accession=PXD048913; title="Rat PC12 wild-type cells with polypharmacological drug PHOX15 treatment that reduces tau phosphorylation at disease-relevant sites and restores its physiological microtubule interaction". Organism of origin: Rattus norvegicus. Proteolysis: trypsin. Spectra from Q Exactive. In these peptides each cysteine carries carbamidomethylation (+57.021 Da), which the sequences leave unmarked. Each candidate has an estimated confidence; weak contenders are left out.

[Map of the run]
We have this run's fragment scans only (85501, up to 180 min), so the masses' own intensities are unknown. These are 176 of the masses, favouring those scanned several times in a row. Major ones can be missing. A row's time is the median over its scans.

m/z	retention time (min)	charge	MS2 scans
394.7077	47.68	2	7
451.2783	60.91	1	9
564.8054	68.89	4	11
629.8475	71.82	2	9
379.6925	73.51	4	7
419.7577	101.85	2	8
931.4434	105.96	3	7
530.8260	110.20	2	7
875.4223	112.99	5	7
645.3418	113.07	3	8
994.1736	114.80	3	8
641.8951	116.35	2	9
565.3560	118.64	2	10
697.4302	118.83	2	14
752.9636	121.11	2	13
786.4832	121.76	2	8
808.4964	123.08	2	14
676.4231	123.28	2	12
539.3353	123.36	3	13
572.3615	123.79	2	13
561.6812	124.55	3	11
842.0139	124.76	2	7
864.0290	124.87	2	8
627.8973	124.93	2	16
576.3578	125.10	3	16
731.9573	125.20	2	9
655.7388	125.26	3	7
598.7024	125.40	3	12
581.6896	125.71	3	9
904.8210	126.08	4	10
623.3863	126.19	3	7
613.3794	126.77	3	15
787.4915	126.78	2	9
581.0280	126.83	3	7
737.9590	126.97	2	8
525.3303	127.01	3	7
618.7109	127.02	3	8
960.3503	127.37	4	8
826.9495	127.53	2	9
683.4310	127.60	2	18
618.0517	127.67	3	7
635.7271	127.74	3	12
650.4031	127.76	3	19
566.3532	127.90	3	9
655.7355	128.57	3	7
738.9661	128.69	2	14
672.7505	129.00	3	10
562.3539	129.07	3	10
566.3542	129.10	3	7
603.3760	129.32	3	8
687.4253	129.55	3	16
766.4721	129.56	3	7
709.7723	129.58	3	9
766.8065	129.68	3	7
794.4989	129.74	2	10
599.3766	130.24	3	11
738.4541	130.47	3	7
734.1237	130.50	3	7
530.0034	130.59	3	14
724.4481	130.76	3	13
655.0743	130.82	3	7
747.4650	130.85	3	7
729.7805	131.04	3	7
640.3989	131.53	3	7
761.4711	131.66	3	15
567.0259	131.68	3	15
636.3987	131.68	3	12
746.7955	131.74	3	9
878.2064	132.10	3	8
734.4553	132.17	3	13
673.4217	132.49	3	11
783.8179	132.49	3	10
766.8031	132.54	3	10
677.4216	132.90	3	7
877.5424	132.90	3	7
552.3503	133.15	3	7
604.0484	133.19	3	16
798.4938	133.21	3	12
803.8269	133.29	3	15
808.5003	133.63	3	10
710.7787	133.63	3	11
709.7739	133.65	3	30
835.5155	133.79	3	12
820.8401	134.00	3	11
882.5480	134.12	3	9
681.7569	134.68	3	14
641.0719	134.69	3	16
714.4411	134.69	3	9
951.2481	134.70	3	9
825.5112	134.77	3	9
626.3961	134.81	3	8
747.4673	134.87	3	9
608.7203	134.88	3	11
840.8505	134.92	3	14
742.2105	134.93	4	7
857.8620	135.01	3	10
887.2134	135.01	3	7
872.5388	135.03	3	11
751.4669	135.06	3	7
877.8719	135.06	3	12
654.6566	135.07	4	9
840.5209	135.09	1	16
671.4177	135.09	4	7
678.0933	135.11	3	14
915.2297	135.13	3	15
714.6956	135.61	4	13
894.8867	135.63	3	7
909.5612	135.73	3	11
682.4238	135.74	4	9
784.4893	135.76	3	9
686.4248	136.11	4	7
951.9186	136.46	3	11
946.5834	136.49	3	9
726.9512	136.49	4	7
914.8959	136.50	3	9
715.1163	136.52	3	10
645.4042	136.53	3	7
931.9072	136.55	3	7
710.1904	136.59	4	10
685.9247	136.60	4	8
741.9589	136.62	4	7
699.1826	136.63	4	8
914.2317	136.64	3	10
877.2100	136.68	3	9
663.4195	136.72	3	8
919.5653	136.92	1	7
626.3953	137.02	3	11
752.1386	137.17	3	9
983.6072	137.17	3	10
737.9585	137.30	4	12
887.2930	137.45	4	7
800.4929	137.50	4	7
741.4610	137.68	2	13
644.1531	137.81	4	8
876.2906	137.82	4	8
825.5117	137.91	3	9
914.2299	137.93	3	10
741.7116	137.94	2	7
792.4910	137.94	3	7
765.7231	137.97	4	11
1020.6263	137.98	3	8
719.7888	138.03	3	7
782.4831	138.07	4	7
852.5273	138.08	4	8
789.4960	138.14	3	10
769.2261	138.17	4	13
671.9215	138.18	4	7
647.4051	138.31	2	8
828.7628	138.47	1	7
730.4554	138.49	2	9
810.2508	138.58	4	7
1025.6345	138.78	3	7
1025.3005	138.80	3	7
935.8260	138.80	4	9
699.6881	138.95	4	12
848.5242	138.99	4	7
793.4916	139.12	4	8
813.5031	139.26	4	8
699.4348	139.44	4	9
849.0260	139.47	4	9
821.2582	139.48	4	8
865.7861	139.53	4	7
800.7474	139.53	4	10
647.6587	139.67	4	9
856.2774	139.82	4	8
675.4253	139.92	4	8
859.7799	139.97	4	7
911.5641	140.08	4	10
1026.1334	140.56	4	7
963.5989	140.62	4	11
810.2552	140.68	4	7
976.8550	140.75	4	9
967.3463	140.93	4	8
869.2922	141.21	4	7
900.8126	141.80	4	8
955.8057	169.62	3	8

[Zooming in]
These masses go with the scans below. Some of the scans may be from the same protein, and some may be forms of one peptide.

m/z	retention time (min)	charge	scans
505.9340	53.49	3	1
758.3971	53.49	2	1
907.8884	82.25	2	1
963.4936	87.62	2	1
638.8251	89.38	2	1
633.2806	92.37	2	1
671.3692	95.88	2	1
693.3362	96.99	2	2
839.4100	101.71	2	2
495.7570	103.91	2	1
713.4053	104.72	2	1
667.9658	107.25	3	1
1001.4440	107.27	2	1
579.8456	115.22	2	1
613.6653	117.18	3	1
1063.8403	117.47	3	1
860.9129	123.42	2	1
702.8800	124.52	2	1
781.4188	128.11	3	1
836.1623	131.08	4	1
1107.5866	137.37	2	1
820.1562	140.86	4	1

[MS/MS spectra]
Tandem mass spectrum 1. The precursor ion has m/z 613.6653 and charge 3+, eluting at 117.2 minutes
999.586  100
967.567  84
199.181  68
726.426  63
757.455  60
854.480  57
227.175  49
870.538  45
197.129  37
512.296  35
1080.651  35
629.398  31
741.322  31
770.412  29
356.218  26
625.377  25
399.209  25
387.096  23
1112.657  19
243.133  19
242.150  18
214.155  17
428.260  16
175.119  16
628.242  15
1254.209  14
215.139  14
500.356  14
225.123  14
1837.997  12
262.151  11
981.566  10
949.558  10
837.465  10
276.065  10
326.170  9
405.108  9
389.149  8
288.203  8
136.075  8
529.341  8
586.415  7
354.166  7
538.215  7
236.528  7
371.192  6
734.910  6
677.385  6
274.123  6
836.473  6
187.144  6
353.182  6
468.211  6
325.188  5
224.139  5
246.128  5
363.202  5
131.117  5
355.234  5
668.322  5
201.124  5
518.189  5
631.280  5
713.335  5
Best candidate: QLEDCLILQTLLHSR, probability 0.99
Fragment matches: 175.119 is y1, 187.144 is int TL-CO, 197.129 is int TL-H2O, 214.155 is a2, 215.139 is int TL, 224.139 is b2-H2O, 225.123 is b2-NH3, 242.150 is b2, 243.133 is int LE, 246.128 is int CL-CO, 262.151 is y2, 274.123 is int CL, 276.065 is int DC, 353.182 is b3-H2O, 354.166 is b3-NH3, 355.234 is int ILQ, 371.192 is b3, 387.096 is int EDC-H2O, 389.149 is int DCL, 399.209 is y3, 405.108 is int EDC, 468.211 is b4-H2O, 512.296 is y4, 518.189 is int LEDC, 625.377 is y5, 628.242 is b5-H2O, 677.385 is y11(2+), 726.426 is y6, 741.322 is b6-H2O, 836.473 is y7-H2O, 837.465 is y7-NH3, 854.480 is y7, 949.558 is y8-H2O, 967.567 is y8, 1080.651 is y9
Probably co-isolated: LLELQELVLR, charge 2, m/z 613.38; its peaks: 227.175 is b2, 288.203 is y2, 356.218 is b3, 500.356 is y4, 629.398 is y5, 757.455 is y6, 870.538 is y7, 999.586 is y8

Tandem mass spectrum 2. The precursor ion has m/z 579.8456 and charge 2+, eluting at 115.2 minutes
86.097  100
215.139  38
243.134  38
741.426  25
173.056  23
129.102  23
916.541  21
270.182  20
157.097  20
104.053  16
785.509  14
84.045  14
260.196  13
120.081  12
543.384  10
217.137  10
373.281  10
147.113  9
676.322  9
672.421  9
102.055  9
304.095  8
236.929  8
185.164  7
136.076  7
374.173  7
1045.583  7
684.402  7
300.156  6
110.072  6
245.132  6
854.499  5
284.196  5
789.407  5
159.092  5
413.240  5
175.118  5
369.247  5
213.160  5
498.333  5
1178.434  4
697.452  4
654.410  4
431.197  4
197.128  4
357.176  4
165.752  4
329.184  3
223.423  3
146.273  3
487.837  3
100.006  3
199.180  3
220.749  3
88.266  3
Best candidate: LEMLEGILLK, probability 0.99
Fragment matches: 84.045 is imm(E-H2O), 86.097 is imm(L/I), 102.055 is imm(E), 104.053 is imm(M), 129.102 is y1-H2O, 147.113 is y1, 215.139 is a2, 217.137 is int ML-CO, 243.134 is b2, 245.132 is int ML, 260.196 is y2, 284.196 is int GIL, 300.156 is int LEG, 373.281 is y3, 374.173 is b3, 413.240 is int LEGI, 431.197 is int MLEG, 543.384 is y5, 654.410 is y6-H2O, 672.421 is y6, 785.509 is y7, 916.541 is y8, 1045.583 is y9

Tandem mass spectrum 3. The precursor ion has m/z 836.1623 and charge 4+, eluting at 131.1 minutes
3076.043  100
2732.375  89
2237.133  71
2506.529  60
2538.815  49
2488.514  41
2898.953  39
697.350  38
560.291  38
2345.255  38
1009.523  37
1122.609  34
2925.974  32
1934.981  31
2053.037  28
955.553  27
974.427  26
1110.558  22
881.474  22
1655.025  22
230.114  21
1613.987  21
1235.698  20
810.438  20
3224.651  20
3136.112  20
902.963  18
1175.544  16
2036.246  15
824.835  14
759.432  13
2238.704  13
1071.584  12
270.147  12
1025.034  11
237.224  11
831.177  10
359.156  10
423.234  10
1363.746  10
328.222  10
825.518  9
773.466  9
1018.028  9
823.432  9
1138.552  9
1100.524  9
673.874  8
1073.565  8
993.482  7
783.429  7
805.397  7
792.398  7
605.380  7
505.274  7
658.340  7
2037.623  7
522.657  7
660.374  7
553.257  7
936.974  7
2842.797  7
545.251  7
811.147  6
Best candidate: TLLDNTCSSLSVTQEEAEQLLQALHHFTR, probability 0.90
Fragment matches: 328.222 is b3, 359.156 is int TQE, 423.234 is y3, 505.274 is y8(2+), 560.291 is y4, 658.340 is b6, 673.874 is y11-NH3(2+), 697.350 is y5, 810.438 is y6, 881.474 is y7, 902.963 is y15-NH3(2+), 974.427 is b9-H2O, 1009.523 is y8, 1110.558 is y19-NH3(2+), 1122.609 is y9, 1235.698 is y10, 1363.746 is y11, 2237.133 is y19

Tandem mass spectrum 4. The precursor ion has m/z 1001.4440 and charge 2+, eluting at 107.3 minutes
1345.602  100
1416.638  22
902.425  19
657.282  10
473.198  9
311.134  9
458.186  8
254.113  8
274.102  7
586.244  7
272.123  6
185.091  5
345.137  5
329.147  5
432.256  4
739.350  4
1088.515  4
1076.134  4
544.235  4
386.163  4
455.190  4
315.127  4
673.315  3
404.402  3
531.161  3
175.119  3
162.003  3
Best candidate: [Acetyl]-AASGEQAPCSVYFCGSIR, probability 0.99
Fragment matches: 175.119 is y1, 185.091 is b2, 254.113 is b3-H2O, 272.123 is b3, 274.102 is int SGE, 311.134 is b4-H2O, 315.127 is int GEQ, 329.147 is b4, 345.137 is int ASGE, 386.163 is int GEQA, 432.256 is y4, 458.186 is b5, 586.244 is b6, 657.282 is b7, 673.315 is y11(2+), 739.350 is y6, 902.425 is y7, 1088.515 is y9, 1345.602 is y11, 1416.638 is y12

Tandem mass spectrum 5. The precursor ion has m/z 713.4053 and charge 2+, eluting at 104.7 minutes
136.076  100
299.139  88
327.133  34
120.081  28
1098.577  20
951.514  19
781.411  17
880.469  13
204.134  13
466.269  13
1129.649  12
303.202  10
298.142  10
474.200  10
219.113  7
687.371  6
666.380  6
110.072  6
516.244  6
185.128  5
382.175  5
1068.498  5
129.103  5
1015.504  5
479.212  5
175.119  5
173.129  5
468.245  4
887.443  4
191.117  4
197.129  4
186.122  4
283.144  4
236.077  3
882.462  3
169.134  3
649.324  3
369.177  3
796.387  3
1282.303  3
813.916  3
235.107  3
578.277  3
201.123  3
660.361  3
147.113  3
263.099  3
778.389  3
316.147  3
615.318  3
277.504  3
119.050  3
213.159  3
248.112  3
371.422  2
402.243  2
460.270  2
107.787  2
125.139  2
Best candidate: LALLQEAGLDVQR, probability 0.90
Fragment matches: 175.119 is y1, 185.128 is b2, 402.243 is y3, 687.371 is y6, 887.443 is y8, 1015.504 is y9
Probably co-isolated: YYFAVDTVYVGK, charge 2, m/z 712.86; its peaks: 147.113 is y1, 204.134 is y2, 303.202 is y3, 327.133 is b2, 474.200 is b3, 666.380 is y6, 880.469 is y8, 1098.577 is y10

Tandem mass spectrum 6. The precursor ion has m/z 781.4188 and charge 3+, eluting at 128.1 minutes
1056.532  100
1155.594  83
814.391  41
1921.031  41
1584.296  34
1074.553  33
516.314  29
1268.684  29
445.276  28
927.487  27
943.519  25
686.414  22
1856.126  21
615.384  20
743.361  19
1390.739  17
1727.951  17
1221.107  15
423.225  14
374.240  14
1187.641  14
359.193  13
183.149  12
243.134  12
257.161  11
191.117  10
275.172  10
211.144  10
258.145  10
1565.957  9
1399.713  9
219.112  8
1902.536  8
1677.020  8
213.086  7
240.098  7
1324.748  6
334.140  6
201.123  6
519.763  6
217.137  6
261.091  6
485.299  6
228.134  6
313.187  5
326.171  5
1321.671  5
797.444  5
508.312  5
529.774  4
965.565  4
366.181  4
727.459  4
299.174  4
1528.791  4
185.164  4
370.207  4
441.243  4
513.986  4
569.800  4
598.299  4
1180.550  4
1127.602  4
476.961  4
Best candidate: RELTNEALEVLMEQAVAAVQK, probability 0.99
Fragment matches: 191.117 is b3-H2O(2+), 228.134 is int VQ, 243.134 is int EL, 257.161 is y2-H2O, 258.145 is y2-NH3, 261.091 is int ME, 275.172 is y2, 313.187 is int AVAA, 370.207 is int QAVA, 374.240 is y3, 445.276 is y4, 516.314 is y5, 519.763 is b9-H2O(2+), 569.800 is b10-NH3(2+), 615.384 is y6, 686.414 is y7, 743.361 is b6, 797.444 is y8-NH3, 814.391 is b7, 927.487 is b8, 943.519 is y9, 1056.532 is b9, 1074.553 is y10, 1127.602 is a10, 1155.594 is b10, 1187.641 is y11, 1268.684 is b11, 1399.713 is b12, 1528.791 is b13

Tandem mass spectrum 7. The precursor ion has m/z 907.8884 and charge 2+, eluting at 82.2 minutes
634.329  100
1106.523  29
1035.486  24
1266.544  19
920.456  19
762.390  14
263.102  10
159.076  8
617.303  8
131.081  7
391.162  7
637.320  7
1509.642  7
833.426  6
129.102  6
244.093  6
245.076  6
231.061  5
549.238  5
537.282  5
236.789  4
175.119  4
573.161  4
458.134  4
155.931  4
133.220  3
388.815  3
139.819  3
Best candidate: SAFDQCADSAQPGGTFR, probability 0.99
Fragment matches: 131.081 is a2, 159.076 is b2, 175.119 is y1, 244.093 is int DQ, 263.102 is int FD, 391.162 is int FDQ, 537.282 is y5, 549.238 is b5, 617.303 is y6-NH3, 634.329 is y6, 762.390 is y7, 833.426 is y8, 920.456 is y9, 1035.486 is y10, 1106.523 is y11, 1266.544 is y12, 1509.642 is y14

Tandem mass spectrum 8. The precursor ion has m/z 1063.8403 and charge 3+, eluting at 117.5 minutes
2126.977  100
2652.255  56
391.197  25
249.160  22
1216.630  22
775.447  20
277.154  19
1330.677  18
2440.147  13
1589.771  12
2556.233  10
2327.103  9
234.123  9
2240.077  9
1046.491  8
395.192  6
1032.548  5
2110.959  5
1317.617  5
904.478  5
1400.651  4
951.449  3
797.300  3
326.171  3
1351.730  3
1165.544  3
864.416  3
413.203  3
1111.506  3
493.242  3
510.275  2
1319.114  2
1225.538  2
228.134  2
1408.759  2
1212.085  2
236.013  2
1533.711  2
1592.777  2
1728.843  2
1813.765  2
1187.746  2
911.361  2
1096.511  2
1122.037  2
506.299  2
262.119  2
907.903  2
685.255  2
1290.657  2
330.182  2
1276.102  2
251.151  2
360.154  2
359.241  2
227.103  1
Best candidate: YLNFPDLSLPESSHGSDNPSGAEPTAFLAR, probability 0.99
Fragment matches: 227.103 is int PE, 228.134 is int LN, 234.123 is int NF-CO, 249.160 is a2, 262.119 is int NF, 277.154 is b2, 326.171 is int PDL, 359.241 is y3, 360.154 is int FPD, 391.197 is b3, 413.203 is int PDLS, 775.447 is y7, 904.478 is y8, 1032.548 is y10, 1212.085 is y24-NH3(2+), 1216.630 is y12, 1317.617 is y26-H2O(2+), 1330.677 is y13, 1589.771 is y16, 2126.977 is y21, 2240.077 is y22, 2327.103 is y23, 2440.147 is y24, 2652.255 is y26

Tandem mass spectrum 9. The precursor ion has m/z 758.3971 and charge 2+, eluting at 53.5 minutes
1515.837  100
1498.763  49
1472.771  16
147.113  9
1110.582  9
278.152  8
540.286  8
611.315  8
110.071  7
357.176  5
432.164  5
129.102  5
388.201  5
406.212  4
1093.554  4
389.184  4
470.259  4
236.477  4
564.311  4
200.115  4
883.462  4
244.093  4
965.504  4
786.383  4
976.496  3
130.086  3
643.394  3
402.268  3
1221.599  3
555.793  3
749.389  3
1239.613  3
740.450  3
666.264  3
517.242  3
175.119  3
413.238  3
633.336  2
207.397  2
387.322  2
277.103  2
Best candidate: [Carbamyl]-RKPDTIEVQQMK, probability 0.85
Fragment matches: 129.102 is y1-H2O, 130.086 is y1-NH3, 147.113 is y1, 200.115 is b1, 278.152 is y2, 357.176 is int EVQ, 388.201 is y3-H2O, 389.184 is y3-NH3, 406.212 is y3, 470.259 is int IEVQ, 517.242 is y4-NH3, 540.286 is b4, 555.793 is b9(2+), 611.315 is b10-NH3(2+), 633.336 is y5, 749.389 is prec-H2O(2+), 883.462 is b7, 965.504 is b8-NH3, 976.496 is y8, 1093.554 is b9-NH3, 1110.582 is b9, 1221.599 is b10-NH3

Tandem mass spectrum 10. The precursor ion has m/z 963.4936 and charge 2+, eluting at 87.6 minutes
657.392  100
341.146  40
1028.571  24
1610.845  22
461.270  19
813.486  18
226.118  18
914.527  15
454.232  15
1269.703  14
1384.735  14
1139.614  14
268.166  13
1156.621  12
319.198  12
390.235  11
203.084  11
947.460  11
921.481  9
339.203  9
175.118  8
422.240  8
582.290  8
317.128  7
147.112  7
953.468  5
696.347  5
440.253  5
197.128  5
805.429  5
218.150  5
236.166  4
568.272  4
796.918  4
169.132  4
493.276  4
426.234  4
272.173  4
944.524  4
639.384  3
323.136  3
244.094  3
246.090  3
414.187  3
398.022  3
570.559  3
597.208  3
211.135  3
Best candidate: AMNPQDLQNTGVPVAATAK, probability 0.99
Fragment matches: 147.112 is y1, 169.132 is int VP-CO, 197.128 is int VP, 203.084 is b2, 218.150 is y2, 226.118 is int PQ, 244.094 is int QD, 246.090 is int MN, 268.166 is int PVA, 317.128 is b3, 319.198 is y3, 339.203 is int PVAA, 341.146 is int PQD, 390.235 is y4, 414.187 is b4, 454.232 is int PQDL, 461.270 is y5, 582.290 is int PQDLQ, 639.384 is y7-H2O, 657.392 is y7, 796.918 is y16-NH3(2+), 805.429 is y16(2+), 813.486 is y9, 914.527 is y10, 1028.571 is y11, 1139.614 is y12-NH3, 1156.621 is y12, 1269.703 is y13, 1384.735 is y14

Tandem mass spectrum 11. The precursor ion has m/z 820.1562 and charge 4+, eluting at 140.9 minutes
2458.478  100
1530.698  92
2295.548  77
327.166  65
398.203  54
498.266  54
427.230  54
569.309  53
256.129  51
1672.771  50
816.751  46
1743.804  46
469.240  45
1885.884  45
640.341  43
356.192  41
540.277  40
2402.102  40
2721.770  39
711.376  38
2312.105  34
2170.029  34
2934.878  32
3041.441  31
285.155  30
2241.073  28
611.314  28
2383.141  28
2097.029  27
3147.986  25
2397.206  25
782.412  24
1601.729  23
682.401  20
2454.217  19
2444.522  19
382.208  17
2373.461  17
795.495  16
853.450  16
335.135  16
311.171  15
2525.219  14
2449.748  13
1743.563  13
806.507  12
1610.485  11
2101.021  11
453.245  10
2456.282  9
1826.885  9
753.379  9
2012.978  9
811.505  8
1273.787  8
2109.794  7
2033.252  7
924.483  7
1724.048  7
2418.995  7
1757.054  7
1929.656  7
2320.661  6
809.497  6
Best candidate: [Acetyl]-AAAAAAAAAAAAAAAAAAAAAAAAPSGGGGGEEERLEEK, probability 0.90
Fragment matches: 256.129 is b3, 285.155 is int AAAA, 311.171 is int AAAP, 327.166 is b4, 398.203 is b5, 469.240 is b6, 540.277 is b7, 611.314 is b8, 1530.698 is y15, 1601.729 is y16, 1672.771 is y17, 1743.804 is y18, 1885.884 is y20, 2170.029 is y24, 2241.073 is y25, 2312.105 is y26, 2383.141 is y27, 2525.219 is y29

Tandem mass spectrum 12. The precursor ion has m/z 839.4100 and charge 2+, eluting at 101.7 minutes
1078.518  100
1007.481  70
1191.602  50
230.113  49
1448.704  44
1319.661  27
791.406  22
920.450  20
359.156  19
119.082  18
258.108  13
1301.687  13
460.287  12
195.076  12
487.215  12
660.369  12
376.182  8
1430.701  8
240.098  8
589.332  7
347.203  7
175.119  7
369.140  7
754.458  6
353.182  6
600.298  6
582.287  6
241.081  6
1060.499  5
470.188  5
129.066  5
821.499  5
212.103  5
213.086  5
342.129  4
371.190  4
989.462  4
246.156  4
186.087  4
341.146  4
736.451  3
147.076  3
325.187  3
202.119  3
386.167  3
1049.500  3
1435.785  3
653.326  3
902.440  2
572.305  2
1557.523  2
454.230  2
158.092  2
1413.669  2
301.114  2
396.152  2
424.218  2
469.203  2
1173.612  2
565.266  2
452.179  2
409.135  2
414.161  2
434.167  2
Best candidate: TQEQLASEMAELTAR, probability 0.99
Fragment matches: 158.092 is y1-NH3, 175.119 is y1, 202.119 is a2, 212.103 is b2-H2O, 213.086 is b2-NH3, 230.113 is b2, 240.098 is int QE-H2O, 246.156 is y2, 258.108 is int QE, 341.146 is b3-H2O, 342.129 is b3-NH3, 347.203 is y3, 353.182 is int EQL-H2O, 359.156 is b3, 371.190 is int EQL, 386.167 is int QEQ, 460.287 is y4, 469.203 is b4-H2O, 470.188 is b4-NH3, 487.215 is b4, 572.305 is y5-NH3, 582.287 is b5-H2O, 589.332 is y5, 600.298 is b5, 653.326 is b6-H2O, 660.369 is y6, 791.406 is y7, 902.440 is y8-H2O, 920.450 is y8, 989.462 is y9-H2O, 1007.481 is y9, 1060.499 is y10-H2O, 1078.518 is y10, 1191.602 is y11, 1319.661 is y12, 1430.701 is y13-H2O, 1448.704 is y13

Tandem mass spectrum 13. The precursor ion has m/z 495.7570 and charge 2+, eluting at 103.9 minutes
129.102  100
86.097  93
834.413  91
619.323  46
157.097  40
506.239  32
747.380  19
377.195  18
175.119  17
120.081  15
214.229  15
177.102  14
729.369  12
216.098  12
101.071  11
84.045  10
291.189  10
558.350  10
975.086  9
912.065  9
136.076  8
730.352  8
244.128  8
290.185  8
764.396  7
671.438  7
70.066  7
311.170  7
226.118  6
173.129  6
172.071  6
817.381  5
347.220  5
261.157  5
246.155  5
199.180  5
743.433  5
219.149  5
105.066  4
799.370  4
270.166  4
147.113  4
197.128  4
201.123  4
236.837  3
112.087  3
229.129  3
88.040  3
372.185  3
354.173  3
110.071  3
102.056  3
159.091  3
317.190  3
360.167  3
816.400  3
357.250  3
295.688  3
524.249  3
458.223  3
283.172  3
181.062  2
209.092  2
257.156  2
Best candidate: [Carbamyl]-ISQLEMAR, probability 0.90
Fragment matches: 84.045 is imm(E-H2O), 86.097 is imm(L/I), 101.071 is imm(Q), 102.056 is imm(E), 112.087 is imm(R-NH3), 129.102 is a1, 157.097 is b1, 175.119 is y1, 216.098 is int SQ, 226.118 is b2-H2O, 229.129 is y2-NH3, 244.128 is b2, 246.155 is y2, 354.173 is b3-H2O, 360.167 is y3-NH3, 372.185 is b3, 377.195 is y3, 458.223 is int SQLE, 506.239 is y4, 619.323 is y5, 729.369 is y6-H2O, 730.352 is y6-NH3, 747.380 is y6, 799.370 is b7-NH3, 817.381 is y7-NH3, 834.413 is y7

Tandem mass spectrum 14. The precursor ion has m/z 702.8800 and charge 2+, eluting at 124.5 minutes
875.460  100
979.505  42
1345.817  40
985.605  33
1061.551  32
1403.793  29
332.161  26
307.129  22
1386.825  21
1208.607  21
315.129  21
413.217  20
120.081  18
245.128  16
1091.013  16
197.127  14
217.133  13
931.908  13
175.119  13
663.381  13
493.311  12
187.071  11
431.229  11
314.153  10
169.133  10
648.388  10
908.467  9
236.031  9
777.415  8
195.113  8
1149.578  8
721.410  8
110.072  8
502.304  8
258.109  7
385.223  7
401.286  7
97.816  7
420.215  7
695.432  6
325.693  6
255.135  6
Best candidate: VPFSVPDFDILR, probability 0.99
Fragment matches: 120.081 is imm(F), 169.133 is a2, 175.119 is y1, 197.127 is b2, 332.161 is int PFS, 401.286 is y3, 413.217 is b4-H2O, 431.229 is b4, 663.381 is y5, 875.460 is y7, 1061.551 is y9, 1208.607 is y10
Probably co-isolated: DAAGIAMEAIAFAR, charge 2, m/z 703.86; its peaks: 187.071 is b2, 258.109 is b3, 315.129 is b4, 908.467 is y8, 979.505 is y9

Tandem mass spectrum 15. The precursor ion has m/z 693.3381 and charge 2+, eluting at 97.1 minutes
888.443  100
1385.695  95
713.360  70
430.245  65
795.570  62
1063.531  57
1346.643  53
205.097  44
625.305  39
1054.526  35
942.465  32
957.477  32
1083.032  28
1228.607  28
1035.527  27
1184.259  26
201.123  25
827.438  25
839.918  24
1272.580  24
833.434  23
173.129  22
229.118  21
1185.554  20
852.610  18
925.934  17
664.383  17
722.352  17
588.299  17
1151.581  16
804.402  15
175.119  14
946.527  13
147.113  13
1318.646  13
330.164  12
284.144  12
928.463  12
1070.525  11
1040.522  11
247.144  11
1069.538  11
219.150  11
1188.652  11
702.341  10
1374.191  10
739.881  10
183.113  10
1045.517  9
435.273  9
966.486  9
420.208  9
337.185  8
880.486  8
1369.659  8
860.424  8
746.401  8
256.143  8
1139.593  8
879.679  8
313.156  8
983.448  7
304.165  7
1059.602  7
Best candidate: LSDQDYTQFIR, probability 0.90
Fragment matches: 173.129 is a2, 175.119 is y1, 183.113 is b2-H2O, 201.123 is b2, 435.273 is y3, 664.383 is y5, 827.438 is y6, 942.465 is y7, 1070.525 is y8, 1185.554 is y9, 1272.580 is y10
Probably co-isolated: FGVPAEGRNPPPFPGEPWK, charge 3, m/z 693.69; its peaks: 147.113 is y1, 205.097 is b2, 304.165 is b3, 430.245 is y3, 713.360 is y6, 860.424 is y7, 928.463 is b9, 957.477 is y8, 1151.581 is y10

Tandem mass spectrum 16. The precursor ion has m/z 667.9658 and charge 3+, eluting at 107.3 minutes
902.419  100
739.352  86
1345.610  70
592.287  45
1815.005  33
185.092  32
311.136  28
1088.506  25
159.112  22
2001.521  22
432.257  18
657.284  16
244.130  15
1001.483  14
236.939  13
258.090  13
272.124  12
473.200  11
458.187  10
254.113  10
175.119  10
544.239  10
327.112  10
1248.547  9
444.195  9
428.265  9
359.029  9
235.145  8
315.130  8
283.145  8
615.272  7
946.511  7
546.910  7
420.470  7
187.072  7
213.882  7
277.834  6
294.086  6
The same neutral mass as scan 4, in a different charge state and at about the same time. The peaks in common include scan 4's b3, b5, b7, y1, y4, y6, y7 and y11.
Best candidate: [Acetyl]-AASGEQAPCSVYFCGSIR, probability 0.99
Fragment matches: 175.119 is y1, 185.092 is b2, 187.072 is int GE, 244.130 is a3, 254.113 is b3-H2O, 258.090 is int PC, 272.124 is b3, 311.136 is b4-H2O, 315.130 is int GEQ, 432.257 is y4, 458.187 is b5, 592.287 is y5, 657.284 is b7, 739.352 is y6, 902.419 is y7, 1001.483 is y8, 1248.547 is y10, 1345.610 is y11

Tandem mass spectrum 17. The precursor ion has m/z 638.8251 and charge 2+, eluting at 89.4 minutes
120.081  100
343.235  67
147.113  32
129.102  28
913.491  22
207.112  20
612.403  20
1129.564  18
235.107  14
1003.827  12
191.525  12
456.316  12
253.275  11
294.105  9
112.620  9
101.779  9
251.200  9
Best candidate: FSEDADGVLPVK, probability 0.99
Fragment matches: 120.081 is imm(F), 129.102 is y1-H2O, 147.113 is y1, 207.112 is a2, 235.107 is b2, 343.235 is y3, 456.316 is y4, 612.403 is y6, 913.491 is y9, 1129.564 is y11

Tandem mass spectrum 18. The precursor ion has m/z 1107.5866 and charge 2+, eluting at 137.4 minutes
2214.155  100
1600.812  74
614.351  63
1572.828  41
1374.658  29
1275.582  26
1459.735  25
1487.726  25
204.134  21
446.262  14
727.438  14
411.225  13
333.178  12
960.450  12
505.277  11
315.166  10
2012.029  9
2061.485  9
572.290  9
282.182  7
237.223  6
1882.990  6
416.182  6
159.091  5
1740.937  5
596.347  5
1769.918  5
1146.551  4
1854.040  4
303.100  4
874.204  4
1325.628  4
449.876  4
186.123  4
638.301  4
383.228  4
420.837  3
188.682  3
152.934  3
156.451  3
Best candidate: [Acetyl]-MELRPYQWEVILPALEGK, probability 0.99
Fragment matches: 159.091 is imm(W), 186.123 is y2-H2O, 204.134 is y2, 282.182 is int LPA, 303.100 is b2, 315.166 is y3-H2O, 333.178 is y3, 411.225 is int PALE, 416.182 is b3, 446.262 is y4, 572.290 is b4, 596.347 is y6-H2O, 614.351 is y6, 638.301 is b9(2+), 727.438 is y7, 960.450 is b7, 1146.551 is b8, 1275.582 is b9, 1374.658 is b10, 1459.735 is a11, 1487.726 is b11, 1572.828 is a12, 1600.812 is b12, 2214.155 is prec

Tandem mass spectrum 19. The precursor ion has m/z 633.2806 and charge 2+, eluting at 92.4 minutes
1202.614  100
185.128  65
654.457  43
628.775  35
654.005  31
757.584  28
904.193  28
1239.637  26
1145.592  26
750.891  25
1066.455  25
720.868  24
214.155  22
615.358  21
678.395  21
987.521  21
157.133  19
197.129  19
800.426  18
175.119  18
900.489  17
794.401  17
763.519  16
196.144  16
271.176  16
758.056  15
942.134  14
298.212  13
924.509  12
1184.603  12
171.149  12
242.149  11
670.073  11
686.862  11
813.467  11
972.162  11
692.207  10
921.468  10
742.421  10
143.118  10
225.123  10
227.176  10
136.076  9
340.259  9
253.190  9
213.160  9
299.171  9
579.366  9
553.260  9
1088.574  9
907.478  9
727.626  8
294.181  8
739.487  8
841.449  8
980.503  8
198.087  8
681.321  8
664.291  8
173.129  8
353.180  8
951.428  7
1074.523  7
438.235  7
Best candidate: AQDGVDDGFWR, probability 0.90
Fragment matches: 175.119 is y1, 951.428 is y8, 1066.455 is y9

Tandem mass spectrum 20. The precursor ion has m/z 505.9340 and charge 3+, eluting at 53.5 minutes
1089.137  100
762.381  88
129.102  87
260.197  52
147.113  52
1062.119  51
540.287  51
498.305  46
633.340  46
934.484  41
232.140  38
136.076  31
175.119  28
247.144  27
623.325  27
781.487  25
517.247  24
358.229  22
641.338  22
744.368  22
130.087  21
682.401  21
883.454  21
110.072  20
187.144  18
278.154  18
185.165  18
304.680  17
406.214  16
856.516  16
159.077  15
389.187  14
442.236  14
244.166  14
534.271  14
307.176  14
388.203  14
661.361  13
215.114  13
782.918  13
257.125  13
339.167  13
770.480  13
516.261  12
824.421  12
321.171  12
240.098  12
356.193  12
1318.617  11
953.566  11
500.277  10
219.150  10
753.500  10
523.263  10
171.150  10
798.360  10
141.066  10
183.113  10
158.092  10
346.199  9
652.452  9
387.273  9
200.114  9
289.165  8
The same neutral mass as scan 9, in a different charge state and at about the same time. Shared peaks include that scan's b1, b4, y1, y2, y3 and y5.
Best candidate: [Carbamyl]-RKPDTIEVQQMK, probability 0.85
Fragment matches: 129.102 is y1-H2O, 130.087 is y1-NH3, 147.113 is y1, 200.114 is b1, 278.154 is y2, 321.171 is b5(2+), 356.193 is int VQQ, 388.203 is y3-H2O, 389.187 is y3-NH3, 406.214 is y3, 442.236 is b7(2+), 516.261 is y4-H2O, 517.247 is y4-NH3, 523.263 is b4-NH3, 534.271 is y4, 540.287 is b4, 623.325 is b5-H2O, 633.340 is y5, 641.338 is b5, 744.368 is y6-H2O, 762.381 is y6

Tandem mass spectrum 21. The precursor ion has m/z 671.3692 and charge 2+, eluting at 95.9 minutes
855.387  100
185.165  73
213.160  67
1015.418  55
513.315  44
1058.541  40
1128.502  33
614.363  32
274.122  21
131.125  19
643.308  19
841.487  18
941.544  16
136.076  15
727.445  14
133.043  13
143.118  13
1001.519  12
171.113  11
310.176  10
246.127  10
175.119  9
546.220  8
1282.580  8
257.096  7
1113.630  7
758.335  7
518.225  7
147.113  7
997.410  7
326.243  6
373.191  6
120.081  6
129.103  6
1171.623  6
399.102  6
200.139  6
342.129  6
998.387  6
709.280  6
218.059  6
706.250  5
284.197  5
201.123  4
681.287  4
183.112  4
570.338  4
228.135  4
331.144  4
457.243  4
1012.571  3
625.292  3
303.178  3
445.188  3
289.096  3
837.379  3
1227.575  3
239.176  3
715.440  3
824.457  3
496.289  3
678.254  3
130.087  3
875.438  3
Best candidate: GLLGCNITPLQR, probability 0.99
Fragment matches: 133.043 is imm(C(cam)), 143.118 is a2, 171.113 is b2, 175.119 is y1, 284.197 is b3, 303.178 is y2, 331.144 is int LGC, 445.188 is int LGCN, 496.289 is y4-NH3, 513.315 is y4, 614.363 is y5, 727.445 is y6, 824.457 is y7-NH3, 841.487 is y7, 1001.519 is y8, 1058.541 is y9, 1171.623 is y10
Probably co-isolated: LVICPDEGFYK, charge 2, m/z 670.83; its peaks: 147.113 is y1, 213.160 is b2, 310.176 is y2, 326.243 is b3, 457.243 is y3, 643.308 is y5, 758.335 is y6, 855.387 is y7, 1015.418 is y8, 1128.502 is y9, 1227.575 is y10

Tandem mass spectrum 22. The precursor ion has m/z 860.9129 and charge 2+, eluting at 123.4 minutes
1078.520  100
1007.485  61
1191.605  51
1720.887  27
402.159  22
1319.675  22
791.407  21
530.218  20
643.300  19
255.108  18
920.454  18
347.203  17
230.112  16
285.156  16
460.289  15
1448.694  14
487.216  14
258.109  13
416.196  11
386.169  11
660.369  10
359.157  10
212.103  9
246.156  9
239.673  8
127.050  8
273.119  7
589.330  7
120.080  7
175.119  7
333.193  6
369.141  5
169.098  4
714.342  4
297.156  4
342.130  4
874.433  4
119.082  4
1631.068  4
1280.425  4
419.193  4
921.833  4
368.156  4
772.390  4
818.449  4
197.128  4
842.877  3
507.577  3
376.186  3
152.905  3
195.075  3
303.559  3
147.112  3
Against scan 12, the neutral mass is about 43.01 Da heavier. Recurring here: that scan's y6, y7, y8, y9, y10, y11, y12 and y13. Shifted by that mass: scan 12's b2 to 273.119, b3 to 402.159, b4 to 530.218, b5 to 643.300.
Best candidate: [Carbamyl]-TQEQLASEMAELTAR, probability 0.90
Fragment matches: 175.119 is y1, 230.112 is int QE-CO, 246.156 is y2, 255.108 is b2-H2O, 258.109 is int QE, 273.119 is b2, 347.203 is y3, 368.156 is int QEQ-H2O, 386.169 is int QEQ, 402.159 is b3, 460.289 is y4, 530.218 is b4, 589.330 is y5, 643.300 is b5, 660.369 is y6, 714.342 is b6, 791.407 is y7, 920.454 is y8, 1007.485 is y9, 1078.520 is y10, 1191.605 is y11, 1319.675 is y12, 1448.694 is y13

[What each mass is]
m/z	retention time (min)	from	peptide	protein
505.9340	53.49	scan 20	[Carbamyl]-RKPDTIEVQQMK	Msn (or a close relative)
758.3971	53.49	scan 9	[Carbamyl]-RKPDTIEVQQMK	Msn (or a close relative)
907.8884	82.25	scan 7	SAFDQCADSAQPGGTFR	Ube3c
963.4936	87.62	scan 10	AMNPQDLQNTGVPVAATAK	Rab3gap2
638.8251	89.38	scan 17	FSEDADGVLPVK	Rab3gap2
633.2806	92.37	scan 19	AQDGVDDGFWR	FCH and double SH3 domains 1 (Predicted), isoform CRA_c (A6J3E3)
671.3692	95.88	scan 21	GLLGCNITPLQR	Psmd9
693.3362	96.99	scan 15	LSDQDYTQFIR	Mrps9
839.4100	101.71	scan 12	TQEQLASEMAELTAR	Msn
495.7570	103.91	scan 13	[Carbamyl]-ISQLEMAR	a variant or close relative of Msn
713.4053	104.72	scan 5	LALLQEAGLDVQR	FCH and double SH3 domains 1 (Predicted), isoform CRA_c (A6J3E3)
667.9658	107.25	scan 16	[Acetyl]-AASGEQAPCSVYFCGSIR	Dnph1
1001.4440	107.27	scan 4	[Acetyl]-AASGEQAPCSVYFCGSIR	Dnph1
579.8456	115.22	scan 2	LEMLEGILLK	Dhx58
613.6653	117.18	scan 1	QLEDCLILQTLLHSR	Rab3gap2
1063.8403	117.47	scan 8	YLNFPDLSLPESSHGSDNPSGAEPTAFLAR	FCH and double SH3 domains 1 (Predicted), isoform CRA_c (A6J3E3)
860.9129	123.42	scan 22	[Carbamyl]-TQEQLASEMAELTAR	Msn
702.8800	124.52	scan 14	VPFSVPDFDILR	Dhx58
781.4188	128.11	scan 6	RELTNEALEVLMEQAVAAVQK	Dhx58
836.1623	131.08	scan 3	TLLDNTCSSLSVTQEEAEQLLQALHHFTR	Commd9
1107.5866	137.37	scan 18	[Acetyl]-MELRPYQWEVILPALEGK	Dhx58
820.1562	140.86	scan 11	[Acetyl]-AAAAAAAAAAAAAAAAAAAAAAAAPSGGGGGEEERLEEK	Mecp2

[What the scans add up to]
- Scans 1, 10 and 17: 3 peptides of Rab3 GTPase-activating protein non-catalytic subunit (Rab3gap2, Q5U1Z0). These scans cover residues 698-709, 890-904 and 1336-1354 of its 1386 residues.
- Scans 2, 6, 14 and 18: 4 peptides of RNA helicase (Dhx58, D3ZD46). These scans cover residues 1-18, 351-360, 492-512 and 655-666 of its 678 residues.
- Scans 5, 8 and 19: 3 peptides of FCH and double SH3 domains 1 (Predicted), isoform CRA_c (Fchsd1_predicted, A6J3E3). These scans cover residues 273-285, 403-432 and 459-469 of its 570 residues.
- Scans 9, 12, 13, 20 and 22: 3 peptides of Moesin (Msn, O35763) or of its close relatives.